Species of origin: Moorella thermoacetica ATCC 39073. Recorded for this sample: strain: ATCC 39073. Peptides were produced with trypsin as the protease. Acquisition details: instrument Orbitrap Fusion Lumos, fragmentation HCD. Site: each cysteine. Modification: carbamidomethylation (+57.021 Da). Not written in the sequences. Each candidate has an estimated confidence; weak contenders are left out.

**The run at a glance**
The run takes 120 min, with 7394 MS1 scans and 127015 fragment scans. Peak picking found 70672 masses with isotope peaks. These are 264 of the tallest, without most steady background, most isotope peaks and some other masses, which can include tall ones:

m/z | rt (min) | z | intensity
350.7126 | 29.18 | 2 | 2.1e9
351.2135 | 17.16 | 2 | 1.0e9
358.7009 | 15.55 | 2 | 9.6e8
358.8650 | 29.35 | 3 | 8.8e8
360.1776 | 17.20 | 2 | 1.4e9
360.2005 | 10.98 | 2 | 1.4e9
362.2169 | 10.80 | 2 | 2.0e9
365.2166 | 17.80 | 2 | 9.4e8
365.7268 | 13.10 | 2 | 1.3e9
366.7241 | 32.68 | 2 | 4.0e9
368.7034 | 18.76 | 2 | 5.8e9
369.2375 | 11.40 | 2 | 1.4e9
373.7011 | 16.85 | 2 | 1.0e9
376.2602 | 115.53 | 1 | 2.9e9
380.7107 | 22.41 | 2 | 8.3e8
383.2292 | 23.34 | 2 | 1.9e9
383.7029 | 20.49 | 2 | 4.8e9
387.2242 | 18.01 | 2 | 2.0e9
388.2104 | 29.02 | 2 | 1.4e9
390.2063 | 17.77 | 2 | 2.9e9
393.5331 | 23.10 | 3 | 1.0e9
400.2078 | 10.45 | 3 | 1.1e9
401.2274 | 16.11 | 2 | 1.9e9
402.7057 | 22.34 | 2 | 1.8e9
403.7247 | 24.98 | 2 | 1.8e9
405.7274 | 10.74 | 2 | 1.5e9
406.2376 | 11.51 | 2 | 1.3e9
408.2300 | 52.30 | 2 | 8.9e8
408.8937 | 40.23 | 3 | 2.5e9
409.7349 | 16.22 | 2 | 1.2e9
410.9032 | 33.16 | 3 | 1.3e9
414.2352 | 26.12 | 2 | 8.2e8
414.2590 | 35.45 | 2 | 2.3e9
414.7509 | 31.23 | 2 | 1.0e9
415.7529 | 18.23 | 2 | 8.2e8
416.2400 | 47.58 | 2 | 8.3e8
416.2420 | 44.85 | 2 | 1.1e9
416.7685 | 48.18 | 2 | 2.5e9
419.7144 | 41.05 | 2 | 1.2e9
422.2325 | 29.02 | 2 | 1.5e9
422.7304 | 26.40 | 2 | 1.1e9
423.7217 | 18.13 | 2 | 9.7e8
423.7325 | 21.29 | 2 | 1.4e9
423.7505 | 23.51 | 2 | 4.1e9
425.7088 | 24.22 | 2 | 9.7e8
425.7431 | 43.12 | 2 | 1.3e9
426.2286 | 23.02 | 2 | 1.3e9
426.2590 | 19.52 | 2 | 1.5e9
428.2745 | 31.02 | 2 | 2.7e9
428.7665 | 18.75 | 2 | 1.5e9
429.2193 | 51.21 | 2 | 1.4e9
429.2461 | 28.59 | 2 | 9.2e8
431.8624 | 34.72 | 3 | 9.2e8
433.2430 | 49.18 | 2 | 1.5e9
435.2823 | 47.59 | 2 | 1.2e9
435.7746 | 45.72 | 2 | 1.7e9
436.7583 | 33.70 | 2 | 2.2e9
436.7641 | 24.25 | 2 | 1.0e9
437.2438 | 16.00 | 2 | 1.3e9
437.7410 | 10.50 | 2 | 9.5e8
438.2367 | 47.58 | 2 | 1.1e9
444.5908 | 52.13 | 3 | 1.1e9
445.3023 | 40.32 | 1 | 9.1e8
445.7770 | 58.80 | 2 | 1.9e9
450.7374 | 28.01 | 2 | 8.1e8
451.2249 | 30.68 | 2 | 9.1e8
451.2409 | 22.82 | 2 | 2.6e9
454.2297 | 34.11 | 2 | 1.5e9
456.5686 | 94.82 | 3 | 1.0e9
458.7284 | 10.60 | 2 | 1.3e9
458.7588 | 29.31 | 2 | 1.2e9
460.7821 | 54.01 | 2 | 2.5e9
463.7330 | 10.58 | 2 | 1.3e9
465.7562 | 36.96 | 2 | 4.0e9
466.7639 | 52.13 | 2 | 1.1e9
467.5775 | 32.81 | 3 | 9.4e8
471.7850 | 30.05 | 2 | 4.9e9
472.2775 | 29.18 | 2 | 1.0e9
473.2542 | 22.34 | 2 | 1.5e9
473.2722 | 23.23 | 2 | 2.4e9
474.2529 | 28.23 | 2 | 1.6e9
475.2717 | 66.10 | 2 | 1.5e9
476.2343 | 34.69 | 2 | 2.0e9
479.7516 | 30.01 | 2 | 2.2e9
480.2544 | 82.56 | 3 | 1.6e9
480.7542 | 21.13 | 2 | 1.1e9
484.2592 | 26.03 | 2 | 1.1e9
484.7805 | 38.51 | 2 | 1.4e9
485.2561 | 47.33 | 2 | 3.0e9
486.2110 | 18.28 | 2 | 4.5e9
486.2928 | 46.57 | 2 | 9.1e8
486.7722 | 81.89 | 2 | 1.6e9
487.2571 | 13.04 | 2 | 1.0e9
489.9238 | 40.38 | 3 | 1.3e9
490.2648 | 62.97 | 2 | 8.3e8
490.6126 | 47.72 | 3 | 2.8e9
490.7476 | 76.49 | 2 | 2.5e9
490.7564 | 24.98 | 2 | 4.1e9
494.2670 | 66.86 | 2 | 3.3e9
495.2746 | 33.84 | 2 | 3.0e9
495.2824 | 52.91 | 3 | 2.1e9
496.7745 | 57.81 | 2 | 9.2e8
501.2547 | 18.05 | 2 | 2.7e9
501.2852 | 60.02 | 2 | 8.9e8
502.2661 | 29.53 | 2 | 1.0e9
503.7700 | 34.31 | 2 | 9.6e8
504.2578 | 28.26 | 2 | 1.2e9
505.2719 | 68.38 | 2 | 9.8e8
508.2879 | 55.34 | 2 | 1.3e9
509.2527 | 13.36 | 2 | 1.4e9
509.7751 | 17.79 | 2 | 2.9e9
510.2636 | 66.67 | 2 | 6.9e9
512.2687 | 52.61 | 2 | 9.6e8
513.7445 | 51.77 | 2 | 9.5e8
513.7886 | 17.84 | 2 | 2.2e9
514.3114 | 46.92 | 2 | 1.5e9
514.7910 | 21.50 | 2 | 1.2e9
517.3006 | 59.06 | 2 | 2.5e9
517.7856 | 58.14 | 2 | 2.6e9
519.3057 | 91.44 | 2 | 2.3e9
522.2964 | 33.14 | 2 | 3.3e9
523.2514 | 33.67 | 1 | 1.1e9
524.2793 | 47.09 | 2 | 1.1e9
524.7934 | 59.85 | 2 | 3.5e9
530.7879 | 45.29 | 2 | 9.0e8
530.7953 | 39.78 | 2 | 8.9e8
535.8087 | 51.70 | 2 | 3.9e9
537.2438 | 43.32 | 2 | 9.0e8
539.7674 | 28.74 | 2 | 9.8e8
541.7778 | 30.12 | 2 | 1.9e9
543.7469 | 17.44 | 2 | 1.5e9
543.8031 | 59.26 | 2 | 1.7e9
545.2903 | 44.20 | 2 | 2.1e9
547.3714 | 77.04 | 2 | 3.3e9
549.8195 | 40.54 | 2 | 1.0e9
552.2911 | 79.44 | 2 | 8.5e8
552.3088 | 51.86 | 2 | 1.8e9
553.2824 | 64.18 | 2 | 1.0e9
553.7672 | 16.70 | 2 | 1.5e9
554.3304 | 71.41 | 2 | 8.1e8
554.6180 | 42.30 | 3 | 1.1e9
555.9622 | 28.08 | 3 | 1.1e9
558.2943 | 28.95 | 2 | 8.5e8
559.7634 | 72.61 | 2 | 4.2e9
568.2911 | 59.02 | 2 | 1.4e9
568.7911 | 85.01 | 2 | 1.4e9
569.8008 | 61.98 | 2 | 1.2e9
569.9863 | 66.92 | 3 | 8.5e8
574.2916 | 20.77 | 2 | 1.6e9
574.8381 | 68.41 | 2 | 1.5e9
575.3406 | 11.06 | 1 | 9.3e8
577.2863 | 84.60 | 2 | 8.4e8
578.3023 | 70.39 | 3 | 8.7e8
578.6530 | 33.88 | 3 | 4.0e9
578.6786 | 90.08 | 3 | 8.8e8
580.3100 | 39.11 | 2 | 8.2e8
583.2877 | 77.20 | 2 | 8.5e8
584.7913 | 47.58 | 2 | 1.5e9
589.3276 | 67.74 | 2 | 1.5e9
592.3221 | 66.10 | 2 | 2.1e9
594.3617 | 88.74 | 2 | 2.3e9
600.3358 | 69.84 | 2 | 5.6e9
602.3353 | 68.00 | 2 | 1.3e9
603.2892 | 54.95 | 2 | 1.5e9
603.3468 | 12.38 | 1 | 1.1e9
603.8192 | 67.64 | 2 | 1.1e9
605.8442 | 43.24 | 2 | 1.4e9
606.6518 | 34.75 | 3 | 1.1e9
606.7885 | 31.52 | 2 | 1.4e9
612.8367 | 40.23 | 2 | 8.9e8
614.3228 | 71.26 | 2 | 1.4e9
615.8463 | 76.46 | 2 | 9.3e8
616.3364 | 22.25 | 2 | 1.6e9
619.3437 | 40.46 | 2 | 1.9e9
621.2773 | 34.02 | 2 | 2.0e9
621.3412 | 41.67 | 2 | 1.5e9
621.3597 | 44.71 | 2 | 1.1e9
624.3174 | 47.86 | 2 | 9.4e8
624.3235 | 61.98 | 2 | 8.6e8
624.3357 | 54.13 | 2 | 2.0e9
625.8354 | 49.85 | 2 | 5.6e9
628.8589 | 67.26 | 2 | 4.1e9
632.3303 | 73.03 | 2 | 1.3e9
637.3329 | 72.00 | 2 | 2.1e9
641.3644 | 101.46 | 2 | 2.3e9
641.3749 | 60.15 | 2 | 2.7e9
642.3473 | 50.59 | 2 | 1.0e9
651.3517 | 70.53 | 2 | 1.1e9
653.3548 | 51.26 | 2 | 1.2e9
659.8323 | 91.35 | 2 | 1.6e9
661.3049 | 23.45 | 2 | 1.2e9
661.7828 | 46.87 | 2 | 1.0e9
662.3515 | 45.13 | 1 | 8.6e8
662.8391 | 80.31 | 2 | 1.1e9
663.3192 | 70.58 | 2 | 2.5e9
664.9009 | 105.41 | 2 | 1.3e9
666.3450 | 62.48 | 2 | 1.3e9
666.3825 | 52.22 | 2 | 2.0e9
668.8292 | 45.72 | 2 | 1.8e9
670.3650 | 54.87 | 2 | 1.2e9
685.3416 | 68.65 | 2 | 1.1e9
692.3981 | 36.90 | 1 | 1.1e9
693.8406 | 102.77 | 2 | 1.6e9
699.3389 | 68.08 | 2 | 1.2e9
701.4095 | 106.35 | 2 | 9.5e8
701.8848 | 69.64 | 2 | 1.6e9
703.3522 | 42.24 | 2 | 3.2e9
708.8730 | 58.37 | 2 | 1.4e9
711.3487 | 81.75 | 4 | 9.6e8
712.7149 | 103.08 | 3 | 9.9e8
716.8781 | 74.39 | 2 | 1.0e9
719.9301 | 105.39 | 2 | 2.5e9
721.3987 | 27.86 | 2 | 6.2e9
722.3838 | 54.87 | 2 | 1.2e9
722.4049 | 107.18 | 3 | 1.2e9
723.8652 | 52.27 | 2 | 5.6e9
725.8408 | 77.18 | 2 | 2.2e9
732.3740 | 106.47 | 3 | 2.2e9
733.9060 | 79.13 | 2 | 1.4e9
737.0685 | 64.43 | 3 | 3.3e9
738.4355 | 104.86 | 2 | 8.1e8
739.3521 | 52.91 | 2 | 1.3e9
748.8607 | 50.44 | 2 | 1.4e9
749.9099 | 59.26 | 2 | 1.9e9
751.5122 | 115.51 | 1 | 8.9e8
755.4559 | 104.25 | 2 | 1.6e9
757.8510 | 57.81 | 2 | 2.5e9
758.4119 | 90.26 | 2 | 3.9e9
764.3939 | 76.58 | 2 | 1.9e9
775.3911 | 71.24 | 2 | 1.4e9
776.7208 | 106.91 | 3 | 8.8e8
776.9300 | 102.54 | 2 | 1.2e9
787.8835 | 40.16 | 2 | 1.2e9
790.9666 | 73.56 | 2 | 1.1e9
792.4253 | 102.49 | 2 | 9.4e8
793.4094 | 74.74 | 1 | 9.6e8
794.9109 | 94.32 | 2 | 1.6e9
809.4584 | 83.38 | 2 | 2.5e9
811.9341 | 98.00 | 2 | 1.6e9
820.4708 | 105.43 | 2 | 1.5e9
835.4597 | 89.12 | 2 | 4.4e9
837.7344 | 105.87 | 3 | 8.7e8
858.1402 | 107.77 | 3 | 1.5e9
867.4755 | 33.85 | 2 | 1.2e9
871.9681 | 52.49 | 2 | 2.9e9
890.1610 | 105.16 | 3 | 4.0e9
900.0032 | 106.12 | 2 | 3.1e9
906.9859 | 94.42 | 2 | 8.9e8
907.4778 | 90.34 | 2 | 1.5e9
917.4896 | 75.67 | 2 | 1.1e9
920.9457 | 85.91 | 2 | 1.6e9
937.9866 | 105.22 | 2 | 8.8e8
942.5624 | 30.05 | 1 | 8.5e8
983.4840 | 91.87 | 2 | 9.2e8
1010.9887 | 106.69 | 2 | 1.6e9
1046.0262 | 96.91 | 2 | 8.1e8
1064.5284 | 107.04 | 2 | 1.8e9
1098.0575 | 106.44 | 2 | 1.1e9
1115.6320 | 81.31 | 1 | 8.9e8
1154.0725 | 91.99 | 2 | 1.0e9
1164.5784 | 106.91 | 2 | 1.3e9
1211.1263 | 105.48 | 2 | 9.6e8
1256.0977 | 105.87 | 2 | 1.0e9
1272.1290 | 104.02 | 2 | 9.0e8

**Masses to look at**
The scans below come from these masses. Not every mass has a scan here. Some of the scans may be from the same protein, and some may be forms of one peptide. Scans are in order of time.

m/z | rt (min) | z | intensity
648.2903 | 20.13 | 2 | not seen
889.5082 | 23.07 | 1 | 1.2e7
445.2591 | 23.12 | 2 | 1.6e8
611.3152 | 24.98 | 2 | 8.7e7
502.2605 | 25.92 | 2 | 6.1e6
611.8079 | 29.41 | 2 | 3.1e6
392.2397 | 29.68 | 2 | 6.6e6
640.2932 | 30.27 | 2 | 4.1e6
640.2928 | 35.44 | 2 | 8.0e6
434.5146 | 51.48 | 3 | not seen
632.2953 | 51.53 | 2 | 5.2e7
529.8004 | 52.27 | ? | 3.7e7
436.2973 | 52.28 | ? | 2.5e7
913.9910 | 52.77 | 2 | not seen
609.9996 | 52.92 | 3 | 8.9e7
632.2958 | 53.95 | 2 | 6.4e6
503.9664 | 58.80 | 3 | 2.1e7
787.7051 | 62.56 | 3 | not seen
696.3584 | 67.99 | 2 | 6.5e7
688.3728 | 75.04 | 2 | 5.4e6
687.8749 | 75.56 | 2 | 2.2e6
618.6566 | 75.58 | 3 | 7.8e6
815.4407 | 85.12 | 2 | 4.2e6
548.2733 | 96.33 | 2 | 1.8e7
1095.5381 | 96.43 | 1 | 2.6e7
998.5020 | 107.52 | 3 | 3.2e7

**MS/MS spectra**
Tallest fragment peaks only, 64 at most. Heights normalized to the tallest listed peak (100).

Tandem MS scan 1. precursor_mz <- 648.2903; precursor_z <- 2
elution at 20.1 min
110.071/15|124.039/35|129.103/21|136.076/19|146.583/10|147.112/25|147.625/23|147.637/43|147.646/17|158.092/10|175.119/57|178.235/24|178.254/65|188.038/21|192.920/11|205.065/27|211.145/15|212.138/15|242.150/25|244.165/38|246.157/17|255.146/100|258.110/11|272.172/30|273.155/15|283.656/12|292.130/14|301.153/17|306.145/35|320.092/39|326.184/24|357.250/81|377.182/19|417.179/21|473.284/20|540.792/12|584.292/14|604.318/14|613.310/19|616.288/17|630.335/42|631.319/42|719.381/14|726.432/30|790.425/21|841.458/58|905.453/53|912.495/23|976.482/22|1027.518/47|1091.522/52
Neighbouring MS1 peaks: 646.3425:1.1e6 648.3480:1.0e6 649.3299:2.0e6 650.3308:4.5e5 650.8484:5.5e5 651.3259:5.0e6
Interpretation: GM[Oxidation]DADAM[Oxidation]VQVAR (high, 99%)
From: Serine hydroxymethyltransferase (glyA, Q2RFW7)
Fragment assignments:
175.119 y1
246.157 y2
473.284 y4
719.381 y6
790.425 y7
905.453 y8
976.482 y9
1091.522 y10
205.065 b2
320.092 b3
158.092 y1-NH3
726.432 y7-CH4SO
841.458 y8-CH4SO
912.495 y9-CH4SO
1027.518 y10-CH4SO
616.288 precursor-CH4SO(2+)
258.110 internal ADA

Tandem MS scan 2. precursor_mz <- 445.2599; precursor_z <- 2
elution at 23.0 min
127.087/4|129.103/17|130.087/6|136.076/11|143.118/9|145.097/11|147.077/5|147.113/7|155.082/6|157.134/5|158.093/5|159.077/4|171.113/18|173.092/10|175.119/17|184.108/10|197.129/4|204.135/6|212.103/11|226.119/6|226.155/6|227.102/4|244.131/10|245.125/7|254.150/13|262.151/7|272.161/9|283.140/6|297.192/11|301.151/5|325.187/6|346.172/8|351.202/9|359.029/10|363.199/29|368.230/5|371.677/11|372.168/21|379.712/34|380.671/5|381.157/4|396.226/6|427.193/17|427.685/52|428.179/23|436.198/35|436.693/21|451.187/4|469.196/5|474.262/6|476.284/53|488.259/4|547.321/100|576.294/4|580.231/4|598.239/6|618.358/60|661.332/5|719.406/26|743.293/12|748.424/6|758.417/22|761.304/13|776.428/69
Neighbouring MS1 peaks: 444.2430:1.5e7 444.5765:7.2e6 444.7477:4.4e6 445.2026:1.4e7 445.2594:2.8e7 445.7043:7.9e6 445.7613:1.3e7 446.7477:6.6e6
Interpretation: LGTAALTSR (high, 99%)
From: Serine hydroxymethyltransferase (glyA, Q2RFW7)
Fragment assignments:
175.119 y1
262.151 y2
363.199 y3
476.284 y4
547.321 y5
618.358 y6
719.406 y7
776.428 y8
171.113 b2
272.161 b3
158.093 y1-NH3
245.125 y2-NH3
346.172 y3-NH3
351.202 y7-H2O(2+)
758.417 y8-H2O
379.712 y8-H2O(2+)
254.150 b3-H2O
325.187 b4-H2O
396.226 b5-H2O
143.118 a2
145.097 internal TA-CO
155.082 internal TA-H2O
159.077 internal GT
173.092 internal TA
226.119 internal TAA-H2O
244.131 internal TAA
301.151 internal GTAA

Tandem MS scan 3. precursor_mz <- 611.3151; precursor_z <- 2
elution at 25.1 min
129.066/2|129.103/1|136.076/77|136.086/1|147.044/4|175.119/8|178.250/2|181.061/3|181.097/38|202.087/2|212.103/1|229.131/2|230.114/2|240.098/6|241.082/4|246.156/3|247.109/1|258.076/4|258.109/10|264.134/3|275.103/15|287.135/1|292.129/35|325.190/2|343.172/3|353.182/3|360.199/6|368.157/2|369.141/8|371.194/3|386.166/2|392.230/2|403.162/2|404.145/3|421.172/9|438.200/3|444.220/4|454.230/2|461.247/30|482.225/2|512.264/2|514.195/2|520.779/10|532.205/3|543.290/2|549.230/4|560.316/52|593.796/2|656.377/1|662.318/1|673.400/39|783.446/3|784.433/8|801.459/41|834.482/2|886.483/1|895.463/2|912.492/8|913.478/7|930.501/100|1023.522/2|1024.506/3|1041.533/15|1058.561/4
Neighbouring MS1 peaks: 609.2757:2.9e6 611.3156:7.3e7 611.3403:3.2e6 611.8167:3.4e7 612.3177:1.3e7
Interpretation: YQEQIVTNAR (high, 99%)
From: Serine hydroxymethyltransferase (glyA, Q2RFW7)
Fragment assignments:
175.119 y1
246.156 y2
360.199 y3
461.247 y4
560.316 y5
673.400 y6
801.459 y7
930.501 y8
1058.561 y9
292.129 b2
421.172 b3
549.230 b4
662.318 b5
229.131 y2-NH3
343.172 y3-NH3
444.220 y4-NH3
543.290 y5-NH3
656.377 y6-NH3
783.446 y7-H2O
784.433 y7-NH3
392.230 y7-H2O(2+)
912.492 y8-H2O
913.478 y8-NH3
1041.533 y9-NH3
520.779 y9-H2O(2+)
275.103 b2-NH3
403.162 b3-H2O
404.145 b3-NH3
532.205 b4-NH3
264.134 a2
230.114 internal QE-CO
240.098 internal QE-H2O
258.109 internal QE
287.135 internal TNA
353.182 internal EQI-H2O
368.157 internal QEQ-H2O
371.194 internal EQI
386.166 internal QEQ
136.076 imm Y

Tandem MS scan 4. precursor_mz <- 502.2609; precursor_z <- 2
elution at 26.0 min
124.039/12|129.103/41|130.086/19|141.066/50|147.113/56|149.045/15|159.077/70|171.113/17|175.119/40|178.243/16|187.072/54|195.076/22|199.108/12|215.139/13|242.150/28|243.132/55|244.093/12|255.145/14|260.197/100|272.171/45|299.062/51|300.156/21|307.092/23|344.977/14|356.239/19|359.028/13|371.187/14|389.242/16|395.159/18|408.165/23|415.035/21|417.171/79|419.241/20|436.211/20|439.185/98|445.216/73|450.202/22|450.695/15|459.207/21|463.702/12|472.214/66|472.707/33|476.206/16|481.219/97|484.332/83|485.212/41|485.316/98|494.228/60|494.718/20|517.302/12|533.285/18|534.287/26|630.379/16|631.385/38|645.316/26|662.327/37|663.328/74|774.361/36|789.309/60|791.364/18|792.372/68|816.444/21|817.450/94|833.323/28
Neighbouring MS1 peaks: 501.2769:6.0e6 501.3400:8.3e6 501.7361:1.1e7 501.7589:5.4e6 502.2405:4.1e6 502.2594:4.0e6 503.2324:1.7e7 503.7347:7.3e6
Interpretation: no confident match
Several fragments fit a peptide of similar m/z: GEGELQEIK (2+, m/z 501.76): y1 147.113, b2 187.072, b3 244.093, y2 260.197, y3 389.242, y4 517.302, y5 630.379, y7 816.444

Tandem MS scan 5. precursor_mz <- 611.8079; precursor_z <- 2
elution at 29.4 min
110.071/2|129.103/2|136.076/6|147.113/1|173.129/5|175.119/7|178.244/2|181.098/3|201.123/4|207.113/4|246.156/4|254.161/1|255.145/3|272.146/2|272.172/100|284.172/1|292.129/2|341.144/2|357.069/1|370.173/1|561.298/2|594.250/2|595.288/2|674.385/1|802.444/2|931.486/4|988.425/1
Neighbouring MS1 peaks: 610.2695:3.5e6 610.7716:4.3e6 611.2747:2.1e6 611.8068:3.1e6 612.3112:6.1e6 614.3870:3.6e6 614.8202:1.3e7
Against scan 3, the neutral mass is about 0.99 Da heavier. Shared peaks include that scan's b2, y1 and y2. Shifted by that mass: scan 3's y5 to 561.298, y6 to 674.385, y7 to 802.444, y8 to 931.486.
Interpretation: YQEQIVTN[Deamidated]AR (fairly high, 95%)
From: Serine hydroxymethyltransferase (glyA, Q2RFW7)
Fragment assignments:
175.119 y1
246.156 y2
561.298 y5
674.385 y6
802.444 y7
931.486 y8
292.129 b2
272.146 y5-H2O(2+)
136.076 imm Y

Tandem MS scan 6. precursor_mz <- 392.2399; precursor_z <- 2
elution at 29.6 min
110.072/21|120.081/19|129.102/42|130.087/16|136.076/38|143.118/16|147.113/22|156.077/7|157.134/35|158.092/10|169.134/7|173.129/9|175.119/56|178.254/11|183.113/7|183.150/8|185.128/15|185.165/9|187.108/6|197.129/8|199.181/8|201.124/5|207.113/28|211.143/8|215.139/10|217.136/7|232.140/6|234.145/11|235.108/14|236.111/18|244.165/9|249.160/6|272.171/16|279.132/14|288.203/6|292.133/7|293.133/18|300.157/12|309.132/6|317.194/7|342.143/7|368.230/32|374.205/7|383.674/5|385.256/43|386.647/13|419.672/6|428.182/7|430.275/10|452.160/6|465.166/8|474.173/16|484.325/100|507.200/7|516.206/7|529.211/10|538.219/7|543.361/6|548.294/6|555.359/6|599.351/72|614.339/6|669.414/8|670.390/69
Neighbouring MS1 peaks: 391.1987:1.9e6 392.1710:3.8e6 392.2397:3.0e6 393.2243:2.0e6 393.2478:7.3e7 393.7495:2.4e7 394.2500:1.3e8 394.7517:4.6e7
Interpretation: IADVPLR (high, 99%)
From: Flagellar motor switch FliN (Moth_0784, Q2RKD7)
Fragment assignments:
175.119 y1
288.203 y2
385.256 y3
484.325 y4
599.351 y5
670.390 y6
185.128 b2
300.157 b3
158.092 y1-NH3
368.230 y3-NH3
157.134 a2
169.134 internal VP-CO
183.150 internal PL-CO
197.129 internal VP
211.143 internal PL

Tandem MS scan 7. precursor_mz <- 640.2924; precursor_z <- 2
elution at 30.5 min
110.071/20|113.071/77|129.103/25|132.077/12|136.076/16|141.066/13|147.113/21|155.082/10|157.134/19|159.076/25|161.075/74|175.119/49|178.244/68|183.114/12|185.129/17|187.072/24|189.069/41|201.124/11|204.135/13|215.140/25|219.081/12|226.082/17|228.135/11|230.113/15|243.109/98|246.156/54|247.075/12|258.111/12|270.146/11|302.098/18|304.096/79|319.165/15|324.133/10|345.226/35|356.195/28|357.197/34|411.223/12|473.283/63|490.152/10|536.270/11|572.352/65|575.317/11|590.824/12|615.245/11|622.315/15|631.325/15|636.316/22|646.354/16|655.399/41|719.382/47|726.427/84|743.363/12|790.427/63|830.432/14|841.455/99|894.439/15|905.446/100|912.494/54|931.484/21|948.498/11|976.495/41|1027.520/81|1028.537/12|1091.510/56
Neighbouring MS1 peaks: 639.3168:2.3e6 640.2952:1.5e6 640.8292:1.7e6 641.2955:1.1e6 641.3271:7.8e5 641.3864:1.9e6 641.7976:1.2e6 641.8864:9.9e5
Against scan 1, the neutral mass is about 16.00 Da lighter. Shared peaks include scan 1's y1, y2, y4, y6, y7, y8, y9 and y10. Moved by the same mass: that scan's b2 to 189.069, b3 to 304.096.
Interpretation: GMDADAM[Oxidation]VQVAR (high, 99%)
From: Serine hydroxymethyltransferase (glyA, Q2RFW7)
Fragment assignments:
175.119 y1
246.156 y2
345.226 y3
473.283 y4
572.352 y5
719.382 y6
790.427 y7
905.446 y8
976.495 y9
1091.510 y10
189.069 b2
304.096 b3
490.152 b5
726.427 y7-CH4SO
841.455 y8-CH4SO
912.494 y9-CH4SO
1027.520 y10-CH4SO
161.075 a2
258.111 internal ADA
302.098 internal DAD

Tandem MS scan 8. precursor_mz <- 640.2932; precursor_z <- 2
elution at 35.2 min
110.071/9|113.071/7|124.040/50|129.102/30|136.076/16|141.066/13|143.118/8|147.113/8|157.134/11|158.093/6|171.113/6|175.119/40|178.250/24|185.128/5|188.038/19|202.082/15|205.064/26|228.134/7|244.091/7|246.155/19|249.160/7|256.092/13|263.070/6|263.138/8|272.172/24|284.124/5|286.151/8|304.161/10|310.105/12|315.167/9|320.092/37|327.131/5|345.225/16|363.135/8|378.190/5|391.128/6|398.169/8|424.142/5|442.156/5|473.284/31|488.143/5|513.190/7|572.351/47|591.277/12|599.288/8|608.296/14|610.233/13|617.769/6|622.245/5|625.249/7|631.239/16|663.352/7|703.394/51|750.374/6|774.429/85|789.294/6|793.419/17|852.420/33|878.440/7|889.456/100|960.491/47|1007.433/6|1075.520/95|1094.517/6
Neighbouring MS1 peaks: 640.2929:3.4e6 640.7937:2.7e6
The same precursor as scan 7, but 5 min later. A modification may sit on another residue here, which would move the fragments between the two sites. Recurring here: that scan's y1, y2, y3, y4 and y5.
Interpretation: GM[Oxidation]DADAMVQVAR (high, 99%)
From: Serine hydroxymethyltransferase (glyA, Q2RFW7)
Fragment assignments:
175.119 y1
246.155 y2
345.225 y3
473.284 y4
572.351 y5
703.394 y6
774.429 y7
889.456 y8
960.491 y9
1075.520 y10
205.064 b2
320.092 b3
391.128 b4
158.093 y1-NH3
141.066 b2-CH4SO
256.092 b3-CH4SO
327.131 b4-CH4SO
442.156 b5-CH4SO
488.143 b5-H2O
789.294 b8-H2O
363.135 a4
608.296 precursor-CH4SO(2+)
143.118 internal VA-CO
171.113 internal VA
228.134 internal VQ
263.070 internal M[Oxidation]D

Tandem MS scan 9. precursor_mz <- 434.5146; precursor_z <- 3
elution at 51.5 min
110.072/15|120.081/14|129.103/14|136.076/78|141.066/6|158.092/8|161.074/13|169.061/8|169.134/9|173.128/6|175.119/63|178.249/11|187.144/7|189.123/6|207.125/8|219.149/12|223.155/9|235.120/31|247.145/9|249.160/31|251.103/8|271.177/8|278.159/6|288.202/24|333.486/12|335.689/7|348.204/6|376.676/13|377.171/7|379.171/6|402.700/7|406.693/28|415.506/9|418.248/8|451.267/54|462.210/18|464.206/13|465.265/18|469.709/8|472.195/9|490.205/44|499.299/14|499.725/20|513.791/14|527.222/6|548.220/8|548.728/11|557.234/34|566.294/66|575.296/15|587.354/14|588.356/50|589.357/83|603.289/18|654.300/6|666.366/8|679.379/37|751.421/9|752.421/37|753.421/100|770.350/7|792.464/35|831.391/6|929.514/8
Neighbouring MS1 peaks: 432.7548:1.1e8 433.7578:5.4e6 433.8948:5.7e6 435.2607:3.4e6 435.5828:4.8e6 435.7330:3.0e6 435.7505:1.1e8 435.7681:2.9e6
Interpretation: GMDADAMVQVAR plus a calcium ion in place of two protons (+37.947 Da), site not determined (very low, 35%)
From: Serine hydroxymethyltransferase (glyA, Q2RFW7), if the peptide is right
Fragment assignments:
175.119 y1
464.206 y8(2+)
499.725 y9(2+)
333.486 y9(3+)
557.234 y10(2+)
415.506 y11(3+)
158.092 y1-NH3
548.728 y10-NH3(2+)
161.074 a2

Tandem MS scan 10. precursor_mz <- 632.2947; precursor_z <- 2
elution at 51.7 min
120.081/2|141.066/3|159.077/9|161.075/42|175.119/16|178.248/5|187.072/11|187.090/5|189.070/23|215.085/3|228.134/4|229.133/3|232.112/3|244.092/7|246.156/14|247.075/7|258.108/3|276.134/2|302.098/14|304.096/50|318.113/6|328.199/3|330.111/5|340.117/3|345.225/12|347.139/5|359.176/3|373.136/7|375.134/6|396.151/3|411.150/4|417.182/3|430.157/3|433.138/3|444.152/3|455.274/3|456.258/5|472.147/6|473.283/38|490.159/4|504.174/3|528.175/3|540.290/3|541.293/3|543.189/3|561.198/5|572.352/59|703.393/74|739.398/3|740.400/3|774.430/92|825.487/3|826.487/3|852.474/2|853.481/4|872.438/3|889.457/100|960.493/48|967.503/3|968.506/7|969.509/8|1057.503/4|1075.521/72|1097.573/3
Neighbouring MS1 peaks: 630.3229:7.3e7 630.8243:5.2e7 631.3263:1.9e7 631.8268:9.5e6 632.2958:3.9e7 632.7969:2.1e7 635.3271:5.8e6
Relative to scan 7, the neutral mass is about 16.00 Da lighter. Recurring here: scan 7's b2, b3, b5, y1, y2, y3, y4 and y5. Shifted by that mass: that scan's y6 to 703.393, y7 to 774.430, y8 to 889.457, y9 to 960.493, y10 to 1075.521.
Interpretation: GMDADAMVQVAR (high, 99%)
From: Serine hydroxymethyltransferase (glyA, Q2RFW7)
Fragment assignments:
175.119 y1
246.156 y2
345.225 y3
473.283 y4
572.352 y5
703.393 y6
774.430 y7
889.457 y8
960.493 y9
1075.521 y10
189.070 b2
304.096 b3
375.134 b4
490.159 b5
561.198 b6
328.199 y3-NH3
455.274 y4-H2O
456.258 y4-NH3
872.438 y8-NH3
1057.503 y10-H2O
472.147 b5-H2O
543.189 b6-H2O
161.075 a2
347.139 a4
159.077 internal DA-CO
187.072 internal DA
228.134 internal VQ
247.075 internal MD
258.108 internal ADA
302.098 internal DAD
318.113 internal MDA
359.176 internal MVQ
373.136 internal DADA
417.182 internal DAMV
433.138 internal MDAD

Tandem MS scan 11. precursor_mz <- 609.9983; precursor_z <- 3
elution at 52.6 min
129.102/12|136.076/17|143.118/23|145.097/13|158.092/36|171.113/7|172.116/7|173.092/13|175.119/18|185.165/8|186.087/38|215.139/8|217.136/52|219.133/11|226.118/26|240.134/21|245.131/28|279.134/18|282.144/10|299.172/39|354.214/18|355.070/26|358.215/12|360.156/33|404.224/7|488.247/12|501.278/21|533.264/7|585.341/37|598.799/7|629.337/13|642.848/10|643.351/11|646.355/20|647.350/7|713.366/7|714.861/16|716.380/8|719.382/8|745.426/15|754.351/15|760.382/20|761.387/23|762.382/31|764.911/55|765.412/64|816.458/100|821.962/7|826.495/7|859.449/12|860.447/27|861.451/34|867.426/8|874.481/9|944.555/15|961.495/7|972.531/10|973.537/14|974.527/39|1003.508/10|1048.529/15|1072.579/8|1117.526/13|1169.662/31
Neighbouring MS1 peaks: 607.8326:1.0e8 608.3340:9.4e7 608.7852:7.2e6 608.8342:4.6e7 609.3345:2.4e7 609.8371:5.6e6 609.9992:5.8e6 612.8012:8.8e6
Interpretation: NAIPFDPQKPSVTSGIR isolated at M+1 (high, 99%)
From: Serine hydroxymethyltransferase (glyA, Q2RFW7)
Fragment assignments:
175.119 y1
816.458 y8
944.555 y9
1169.662 y11
585.341 y11(2+)
642.848 y12(2+)
716.380 y13(2+)
764.911 y14(2+)
186.087 b2
299.172 b3
282.144 b3-NH3
761.387 b15-H2O(2+)
158.092 a2
354.214 internal PQK
358.215 internal IPF
360.156 internal PFD
713.366 internal PFDPQK
643.351 y12(2+) isotope
765.412 y14(2+) isotope

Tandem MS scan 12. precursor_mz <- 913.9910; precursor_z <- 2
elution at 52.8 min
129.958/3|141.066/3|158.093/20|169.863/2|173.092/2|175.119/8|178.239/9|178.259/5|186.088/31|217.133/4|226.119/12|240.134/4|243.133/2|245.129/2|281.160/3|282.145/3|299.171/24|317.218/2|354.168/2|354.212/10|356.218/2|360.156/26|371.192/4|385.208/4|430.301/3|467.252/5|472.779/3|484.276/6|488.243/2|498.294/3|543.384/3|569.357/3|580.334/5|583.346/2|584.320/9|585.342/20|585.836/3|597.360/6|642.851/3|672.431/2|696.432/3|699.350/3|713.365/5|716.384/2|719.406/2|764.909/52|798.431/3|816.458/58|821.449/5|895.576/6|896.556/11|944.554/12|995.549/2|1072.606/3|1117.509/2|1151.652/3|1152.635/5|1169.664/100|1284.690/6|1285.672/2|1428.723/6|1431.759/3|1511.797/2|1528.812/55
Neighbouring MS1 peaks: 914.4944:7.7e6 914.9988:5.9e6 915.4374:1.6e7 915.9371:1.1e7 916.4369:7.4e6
Interpretation: NAIPFDPQKPSVTSGIR (high, 99%)
From: Serine hydroxymethyltransferase (glyA, Q2RFW7)
Fragment assignments:
175.119 y1
719.406 y7
816.458 y8
944.554 y9
472.779 y9(2+)
1072.606 y10
1169.664 y11
1284.690 y12
642.851 y12(2+)
1431.759 y13
716.384 y13(2+)
1528.812 y14
764.909 y14(2+)
821.449 y15(2+)
186.088 b2
299.171 b3
1151.652 y11-H2O
1152.635 y11-NH3
1511.797 y14-NH3
281.160 b3-H2O
282.145 b3-NH3
158.093 a2
217.133 internal PF-CO
226.119 internal PQ
245.129 internal PF
354.212 internal PQK
360.156 internal PFD
385.208 internal PSVT
713.365 internal PFDPQK

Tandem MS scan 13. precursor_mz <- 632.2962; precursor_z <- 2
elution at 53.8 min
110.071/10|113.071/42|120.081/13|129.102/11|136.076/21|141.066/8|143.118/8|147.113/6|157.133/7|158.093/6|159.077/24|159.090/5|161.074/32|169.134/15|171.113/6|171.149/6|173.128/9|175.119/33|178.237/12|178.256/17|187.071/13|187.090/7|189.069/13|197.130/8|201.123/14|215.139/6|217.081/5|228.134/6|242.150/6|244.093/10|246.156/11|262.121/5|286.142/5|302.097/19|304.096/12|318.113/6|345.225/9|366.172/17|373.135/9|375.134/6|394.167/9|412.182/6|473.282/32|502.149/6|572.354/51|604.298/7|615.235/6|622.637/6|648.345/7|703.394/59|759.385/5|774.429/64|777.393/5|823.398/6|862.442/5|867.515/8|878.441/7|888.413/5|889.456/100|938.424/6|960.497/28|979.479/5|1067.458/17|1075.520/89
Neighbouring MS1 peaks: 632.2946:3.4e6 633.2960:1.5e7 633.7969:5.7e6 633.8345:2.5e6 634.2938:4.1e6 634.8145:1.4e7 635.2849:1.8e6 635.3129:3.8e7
Same precursor as scan 10, but 2 min later. Shared peaks include that scan's y3, y4, y5, y6, y7, y8, y9 and y10.
Interpretation: GMDADAMVQVAR (high, 99%)
From: Serine hydroxymethyltransferase (glyA, Q2RFW7)
Fragment assignments:
175.119 y1
246.156 y2
345.225 y3
473.282 y4
572.354 y5
703.394 y6
774.429 y7
889.456 y8
960.497 y9
1075.520 y10
189.069 b2
304.096 b3
375.134 b4
158.093 y1-NH3
161.074 a2
143.118 internal VA-CO
159.077 internal DA-CO
171.113 internal VA
187.071 internal DA
228.134 internal VQ
302.097 internal DAD
318.113 internal MDA
373.135 internal DADA

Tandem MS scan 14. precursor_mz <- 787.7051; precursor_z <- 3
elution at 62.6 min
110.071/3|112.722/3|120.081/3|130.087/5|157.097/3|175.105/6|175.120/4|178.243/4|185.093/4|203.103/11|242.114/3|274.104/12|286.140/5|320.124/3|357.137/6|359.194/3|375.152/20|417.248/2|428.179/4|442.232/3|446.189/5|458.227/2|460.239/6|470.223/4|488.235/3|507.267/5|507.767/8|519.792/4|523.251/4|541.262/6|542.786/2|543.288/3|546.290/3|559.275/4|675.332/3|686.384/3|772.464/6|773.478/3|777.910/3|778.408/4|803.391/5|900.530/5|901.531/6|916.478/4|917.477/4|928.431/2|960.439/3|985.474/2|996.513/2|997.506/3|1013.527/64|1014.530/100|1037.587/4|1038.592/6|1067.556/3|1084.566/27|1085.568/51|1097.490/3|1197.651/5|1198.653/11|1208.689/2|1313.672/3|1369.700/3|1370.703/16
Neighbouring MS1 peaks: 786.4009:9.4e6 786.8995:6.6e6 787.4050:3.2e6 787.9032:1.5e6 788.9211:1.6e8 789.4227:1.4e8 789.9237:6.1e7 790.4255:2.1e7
Interpretation: no peptide assigned
Several fragments fit a peptide of similar m/z: TTGDIAPLQEEIER (2+, m/z 786.40): y1 175.120, b2 203.103, b4 375.152, y3 417.248, b5 488.235, y4 546.290, b6 559.275, y5 675.332, y6 803.391, y7 916.478, y8 1013.527, y9 1084.566, y10 1197.651, y12 1369.700

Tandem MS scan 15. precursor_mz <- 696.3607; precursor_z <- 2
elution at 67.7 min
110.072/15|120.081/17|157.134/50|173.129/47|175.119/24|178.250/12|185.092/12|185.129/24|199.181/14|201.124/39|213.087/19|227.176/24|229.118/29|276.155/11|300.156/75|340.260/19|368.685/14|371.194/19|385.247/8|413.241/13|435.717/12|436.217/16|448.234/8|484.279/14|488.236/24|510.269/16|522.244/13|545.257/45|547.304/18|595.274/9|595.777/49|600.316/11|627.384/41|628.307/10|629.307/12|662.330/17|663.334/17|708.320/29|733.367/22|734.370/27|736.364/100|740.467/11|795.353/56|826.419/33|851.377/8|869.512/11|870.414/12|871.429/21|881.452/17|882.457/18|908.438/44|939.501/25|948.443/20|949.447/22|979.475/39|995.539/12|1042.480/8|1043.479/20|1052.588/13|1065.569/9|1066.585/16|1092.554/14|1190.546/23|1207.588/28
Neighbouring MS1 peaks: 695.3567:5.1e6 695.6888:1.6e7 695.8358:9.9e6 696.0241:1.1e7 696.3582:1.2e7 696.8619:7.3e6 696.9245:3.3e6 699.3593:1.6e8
Interpretation: AIDLALSYGPDEK (fairly high, 90%)
From: Serine hydroxymethyltransferase (glyA, Q2RFW7)
Fragment assignments:
276.155 y2
488.236 y4
545.257 y5
708.320 y6
795.353 y7
908.438 y8
979.475 y9
1092.554 y10
1207.588 y11
185.129 b2
300.156 b3
413.241 b4
484.279 b5
157.134 a2
385.247 a4
Likely interfering peptide: VEVYHPGVIAAPDPETFSR (3+, m/z 695.35): y1 175.119, b2 229.118, y4 510.269, b5 628.307, y6 736.364, b8 881.452, y8 948.443, b10 1065.569

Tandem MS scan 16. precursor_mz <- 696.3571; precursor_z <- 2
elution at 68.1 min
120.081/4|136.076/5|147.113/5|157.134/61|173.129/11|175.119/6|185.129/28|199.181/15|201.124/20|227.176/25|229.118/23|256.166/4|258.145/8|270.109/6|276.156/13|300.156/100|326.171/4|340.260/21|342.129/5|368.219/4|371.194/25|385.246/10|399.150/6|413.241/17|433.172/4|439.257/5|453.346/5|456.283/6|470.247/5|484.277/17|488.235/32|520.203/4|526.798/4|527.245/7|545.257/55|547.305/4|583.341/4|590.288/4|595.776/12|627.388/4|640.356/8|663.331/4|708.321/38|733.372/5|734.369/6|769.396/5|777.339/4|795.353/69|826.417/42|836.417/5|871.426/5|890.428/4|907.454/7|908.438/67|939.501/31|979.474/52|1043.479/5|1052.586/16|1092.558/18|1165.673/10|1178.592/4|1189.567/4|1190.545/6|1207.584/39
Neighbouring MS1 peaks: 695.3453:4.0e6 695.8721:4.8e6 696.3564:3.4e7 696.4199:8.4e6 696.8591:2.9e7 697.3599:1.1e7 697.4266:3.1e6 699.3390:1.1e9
Same precursor as scan 15 and at about the same time. Shared peaks include scan 15's y4, y5, y6, y7, y8, y9, y10 and y11.
Interpretation: AIDLALSYGPDEK (high, 99%)
From: Serine hydroxymethyltransferase (glyA, Q2RFW7)
Fragment assignments:
147.113 y1
276.156 y2
488.235 y4
545.257 y5
708.321 y6
795.353 y7
908.438 y8
979.474 y9
1092.558 y10
1207.584 y11
185.129 b2
300.156 b3
413.241 b4
484.277 b5
258.145 y2-H2O
527.245 y5-H2O
777.339 y7-H2O
890.428 y8-H2O
1189.567 y11-H2O
157.134 a2
385.246 a4
456.283 a5
173.129 internal LS-CO
201.124 internal LS
229.118 internal ID
270.109 internal GPD
342.129 internal PDE
399.150 internal GPDE
433.172 internal YGPD
136.076 imm Y

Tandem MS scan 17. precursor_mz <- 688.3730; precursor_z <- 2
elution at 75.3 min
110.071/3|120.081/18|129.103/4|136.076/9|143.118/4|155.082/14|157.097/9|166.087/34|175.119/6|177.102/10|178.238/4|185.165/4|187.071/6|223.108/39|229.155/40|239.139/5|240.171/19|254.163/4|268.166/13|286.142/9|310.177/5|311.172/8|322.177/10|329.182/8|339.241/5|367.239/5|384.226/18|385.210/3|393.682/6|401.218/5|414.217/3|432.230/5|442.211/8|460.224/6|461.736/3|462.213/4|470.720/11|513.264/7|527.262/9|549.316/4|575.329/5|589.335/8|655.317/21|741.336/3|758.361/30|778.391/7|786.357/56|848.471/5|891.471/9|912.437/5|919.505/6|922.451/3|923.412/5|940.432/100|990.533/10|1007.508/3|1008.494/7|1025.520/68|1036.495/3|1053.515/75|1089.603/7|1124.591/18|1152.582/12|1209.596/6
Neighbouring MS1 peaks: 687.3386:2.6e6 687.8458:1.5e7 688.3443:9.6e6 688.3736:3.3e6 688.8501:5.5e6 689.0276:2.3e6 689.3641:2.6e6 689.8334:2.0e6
Interpretation: GEVVVINDAFGVR isolated at M+1 (medium, 70%)
From: Flagellar motor switch FliN (Moth_0784, Q2RKD7), if the peptide is right
Fragment assignments:
175.119 y1
549.316 y5
778.391 y7
891.471 y8
990.533 y9
1089.603 y10
187.071 b2
286.142 b3
385.210 b4
120.081 imm F

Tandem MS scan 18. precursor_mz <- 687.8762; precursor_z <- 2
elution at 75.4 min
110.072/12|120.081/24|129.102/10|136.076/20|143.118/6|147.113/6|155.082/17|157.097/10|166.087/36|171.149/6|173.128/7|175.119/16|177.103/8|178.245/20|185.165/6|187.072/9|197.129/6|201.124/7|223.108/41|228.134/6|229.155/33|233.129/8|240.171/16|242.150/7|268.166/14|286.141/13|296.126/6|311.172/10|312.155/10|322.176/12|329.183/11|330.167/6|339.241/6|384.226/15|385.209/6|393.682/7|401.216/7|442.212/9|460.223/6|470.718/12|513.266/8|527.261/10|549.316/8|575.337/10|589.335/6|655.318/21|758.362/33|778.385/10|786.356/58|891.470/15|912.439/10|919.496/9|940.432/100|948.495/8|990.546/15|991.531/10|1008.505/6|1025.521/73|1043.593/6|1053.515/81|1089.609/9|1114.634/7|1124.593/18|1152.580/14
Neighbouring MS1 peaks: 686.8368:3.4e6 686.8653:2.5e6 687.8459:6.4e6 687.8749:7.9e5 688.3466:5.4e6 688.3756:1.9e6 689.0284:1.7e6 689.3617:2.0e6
Interpretation: GEVVVINDAFGVR (fairly high, 90%)
From: Flagellar motor switch FliN (Moth_0784, Q2RKD7)
Fragment assignments:
175.119 y1
549.316 y5
778.385 y7
891.470 y8
990.546 y9
1089.609 y10
187.072 b2
286.141 b3
385.209 b4
120.081 imm F

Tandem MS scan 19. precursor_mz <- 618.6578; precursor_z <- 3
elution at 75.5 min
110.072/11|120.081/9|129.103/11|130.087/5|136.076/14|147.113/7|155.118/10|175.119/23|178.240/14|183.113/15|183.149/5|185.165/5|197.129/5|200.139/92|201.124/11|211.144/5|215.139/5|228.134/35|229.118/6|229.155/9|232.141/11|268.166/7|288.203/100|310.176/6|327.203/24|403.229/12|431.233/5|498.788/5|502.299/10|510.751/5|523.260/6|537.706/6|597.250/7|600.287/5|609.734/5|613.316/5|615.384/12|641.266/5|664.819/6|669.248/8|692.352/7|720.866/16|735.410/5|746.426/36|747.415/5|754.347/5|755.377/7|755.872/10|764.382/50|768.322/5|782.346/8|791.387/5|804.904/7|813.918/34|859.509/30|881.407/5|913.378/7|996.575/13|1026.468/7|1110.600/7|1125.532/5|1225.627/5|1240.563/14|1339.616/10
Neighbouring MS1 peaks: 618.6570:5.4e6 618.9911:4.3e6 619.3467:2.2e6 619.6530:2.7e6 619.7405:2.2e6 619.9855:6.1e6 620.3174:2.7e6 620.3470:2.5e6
Interpretation: NLVSGGTDNHLMLVDLR (high, 99%)
From: Serine hydroxymethyltransferase (glyA, Q2RFW7)
Fragment assignments:
175.119 y1
288.203 y2
403.229 y3
502.299 y4
615.384 y5
746.426 y6
859.509 y7
996.575 y8
498.788 y8(2+)
1110.600 y9
1225.627 y10
613.316 y10(2+)
692.352 y12(2+)
720.866 y13(2+)
764.382 y14(2+)
813.918 y15(2+)
228.134 b2
327.203 b3
755.377 y14-H2O(2+)
755.872 y14-NH3(2+)
804.904 y15-H2O(2+)
310.176 b3-NH3
200.139 a2
201.124 internal DL-CO
229.118 internal DL
110.072 imm H

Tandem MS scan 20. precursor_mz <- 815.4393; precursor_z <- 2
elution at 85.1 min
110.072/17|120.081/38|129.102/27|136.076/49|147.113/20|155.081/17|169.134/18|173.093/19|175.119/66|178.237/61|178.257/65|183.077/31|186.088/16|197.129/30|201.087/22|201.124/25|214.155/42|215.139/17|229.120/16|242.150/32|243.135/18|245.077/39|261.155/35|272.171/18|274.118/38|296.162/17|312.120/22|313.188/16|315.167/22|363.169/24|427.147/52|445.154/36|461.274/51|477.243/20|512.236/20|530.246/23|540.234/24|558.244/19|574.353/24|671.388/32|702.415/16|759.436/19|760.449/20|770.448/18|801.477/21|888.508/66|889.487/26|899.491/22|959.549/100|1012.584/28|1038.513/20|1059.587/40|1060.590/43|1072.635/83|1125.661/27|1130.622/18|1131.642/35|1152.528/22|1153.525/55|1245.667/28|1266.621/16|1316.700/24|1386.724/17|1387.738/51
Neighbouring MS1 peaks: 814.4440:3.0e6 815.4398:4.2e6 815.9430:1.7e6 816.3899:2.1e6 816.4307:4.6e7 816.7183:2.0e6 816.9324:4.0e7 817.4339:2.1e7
Interpretation: EAEDILASVQITVNK (high, 99%)
From: Serine hydroxymethyltransferase (glyA, Q2RFW7)
Fragment assignments:
147.113 y1
261.155 y2
461.274 y4
574.353 y5
702.415 y6
801.477 y7
888.508 y8
959.549 y9
1072.635 y10
201.087 b2
445.154 b4
558.244 b5
129.102 y1-H2O
183.077 b2-H2O
312.120 b3-H2O
427.147 b4-H2O
540.234 b5-H2O
1038.513 b10-H2O
173.093 a2
530.246 a5
315.167 internal SVQ

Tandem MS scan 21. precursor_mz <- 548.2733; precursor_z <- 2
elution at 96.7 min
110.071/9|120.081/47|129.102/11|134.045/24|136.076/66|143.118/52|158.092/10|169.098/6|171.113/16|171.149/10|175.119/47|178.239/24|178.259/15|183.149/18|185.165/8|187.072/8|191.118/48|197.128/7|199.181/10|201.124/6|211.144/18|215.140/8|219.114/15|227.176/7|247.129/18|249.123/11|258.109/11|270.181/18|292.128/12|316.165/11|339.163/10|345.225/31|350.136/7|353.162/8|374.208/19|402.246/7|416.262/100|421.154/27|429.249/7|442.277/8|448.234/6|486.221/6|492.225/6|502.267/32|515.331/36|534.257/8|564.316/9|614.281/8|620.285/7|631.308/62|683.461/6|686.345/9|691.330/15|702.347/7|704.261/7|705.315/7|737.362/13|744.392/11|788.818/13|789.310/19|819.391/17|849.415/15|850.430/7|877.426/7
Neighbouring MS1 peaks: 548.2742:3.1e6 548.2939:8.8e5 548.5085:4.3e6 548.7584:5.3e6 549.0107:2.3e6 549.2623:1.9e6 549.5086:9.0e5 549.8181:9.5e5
Interpretation: AFPLYQELD (high, 99%)
From: Serine hydroxymethyltransferase (glyA, Q2RFW7)
Fragment assignments:
134.045 y1
247.129 y2
877.426 y7
219.114 b2
316.165 b3
429.249 b4
849.415 b7
486.221 y4-H2O
191.118 a2
374.208 internal PLY
502.267 internal PLYQ
534.257 internal LYQE
631.308 internal PLYQE
744.392 internal PLYQEL
120.081 imm F
136.076 imm Y

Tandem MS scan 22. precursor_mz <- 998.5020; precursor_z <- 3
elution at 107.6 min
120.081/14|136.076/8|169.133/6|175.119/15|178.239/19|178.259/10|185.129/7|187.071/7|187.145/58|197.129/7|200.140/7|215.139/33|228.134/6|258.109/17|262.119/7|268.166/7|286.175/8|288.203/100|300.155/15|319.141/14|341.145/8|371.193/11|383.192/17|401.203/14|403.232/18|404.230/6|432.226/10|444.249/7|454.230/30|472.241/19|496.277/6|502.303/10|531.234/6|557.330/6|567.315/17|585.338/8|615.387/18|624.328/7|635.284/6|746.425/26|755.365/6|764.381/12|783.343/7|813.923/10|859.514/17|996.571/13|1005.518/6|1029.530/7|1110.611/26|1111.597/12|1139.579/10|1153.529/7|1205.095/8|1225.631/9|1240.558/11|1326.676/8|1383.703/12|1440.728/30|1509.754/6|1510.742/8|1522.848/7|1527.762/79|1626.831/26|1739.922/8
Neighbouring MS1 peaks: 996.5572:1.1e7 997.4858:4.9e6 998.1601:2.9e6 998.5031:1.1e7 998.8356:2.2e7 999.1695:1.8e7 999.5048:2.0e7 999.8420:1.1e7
Relative to scan 19, the neutral mass is about 1139.53 Da heavier. Shared peaks include scan 19's y5, y6, y7, y8, y9, y10, y14(2+) and y15(2+).
Interpretation: TLADALMGYGFNLVSGGTDNHLMLVDLR (high, 99%)
From: Serine hydroxymethyltransferase (glyA, Q2RFW7)
Fragment assignments:
175.119 y1
288.203 y2
403.232 y3
502.303 y4
615.387 y5
746.425 y6
859.514 y7
996.571 y8
1110.611 y9
1225.631 y10
1326.676 y11
1383.703 y12
1440.728 y13
1527.762 y14
764.381 y14(2+)
1626.831 y15
813.923 y15(2+)
1739.922 y16
1029.530 y19(2+)
1139.579 y21(2+)
1205.095 y22(2+)
215.139 b2
286.175 b3
401.203 b4
472.241 b5
1509.754 y14-H2O
1510.742 y14-NH3
197.129 b2-H2O
268.166 b3-H2O
383.192 b4-H2O
454.230 b5-H2O
567.315 b6-H2O
755.365 b8-H2O
187.145 a2
444.249 a5
185.129 internal LA
187.071 internal AD
200.140 internal NL-CO
228.134 internal NL
258.109 internal ADA
262.119 internal FN
300.155 internal LAD
319.141 internal GFN
371.193 internal LADA
432.226 internal GFNL
120.081 imm F
136.076 imm Y

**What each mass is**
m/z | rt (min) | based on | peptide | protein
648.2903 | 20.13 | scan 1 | GM[Oxidation]DADAM[Oxidation]VQVAR | glyA
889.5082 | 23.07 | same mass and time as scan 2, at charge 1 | LGTAALTSR | glyA
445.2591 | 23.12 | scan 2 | LGTAALTSR | glyA
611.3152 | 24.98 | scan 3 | YQEQIVTNAR | glyA
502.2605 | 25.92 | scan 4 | unknown | -
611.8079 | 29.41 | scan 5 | YQEQIVTN[Deamidated]AR | glyA
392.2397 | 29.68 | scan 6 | IADVPLR | Flagellar motor switch FliN (Q2RKD7)
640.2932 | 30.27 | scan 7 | GMDADAM[Oxidation]VQVAR | glyA
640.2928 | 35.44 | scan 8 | GM[Oxidation]DADAMVQVAR | glyA
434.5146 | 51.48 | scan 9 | GMDADAMVQVAR with a calcium ion in place of two protons (+37.947 Da); the site is not settled (only a guess) | glyA, if the peptide is right
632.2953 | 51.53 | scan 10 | GMDADAMVQVAR | glyA
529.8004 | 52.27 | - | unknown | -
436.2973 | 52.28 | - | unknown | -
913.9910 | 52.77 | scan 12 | NAIPFDPQKPSVTSGIR | glyA
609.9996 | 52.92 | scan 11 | NAIPFDPQKPSVTSGIR isolated at M+1 | glyA
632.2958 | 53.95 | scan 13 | GMDADAMVQVAR | glyA
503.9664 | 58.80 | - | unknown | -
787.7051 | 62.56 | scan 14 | unknown | -
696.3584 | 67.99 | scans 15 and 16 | AIDLALSYGPDEK | glyA
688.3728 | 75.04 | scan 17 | GEVVVINDAFGVR isolated at M+1 (uncertain) | Flagellar motor switch FliN (Q2RKD7), if the peptide is right
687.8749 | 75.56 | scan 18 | GEVVVINDAFGVR | Flagellar motor switch FliN (Q2RKD7)
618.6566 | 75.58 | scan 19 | NLVSGGTDNHLMLVDLR | glyA
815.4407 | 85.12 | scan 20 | EAEDILASVQITVNK | glyA
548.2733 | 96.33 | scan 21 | AFPLYQELD | glyA
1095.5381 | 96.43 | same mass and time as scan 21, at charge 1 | AFPLYQELD | glyA
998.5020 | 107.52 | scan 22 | TLADALMGYGFNLVSGGTDNHLMLVDLR | glyA

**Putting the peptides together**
- Scans 1, 2, 3, 5, 7, 8, 10, 11, 12, 13, 15, 16, 19, 20, 21 and 22: 9 peptides of Serine hydroxymethyltransferase (glyA, Q2RFW7). These scans cover residues 283-320, 328-393 and 408-416 of its 416 residues. Scan 9 may belong here too.
- Scans 6 and 18: 2 peptides of Flagellar motor switch FliN (Moth_0784, Q2RKD7). These scans cover residues 47-53 and 99-111 of its 124 residues. Scan 17 may belong here too.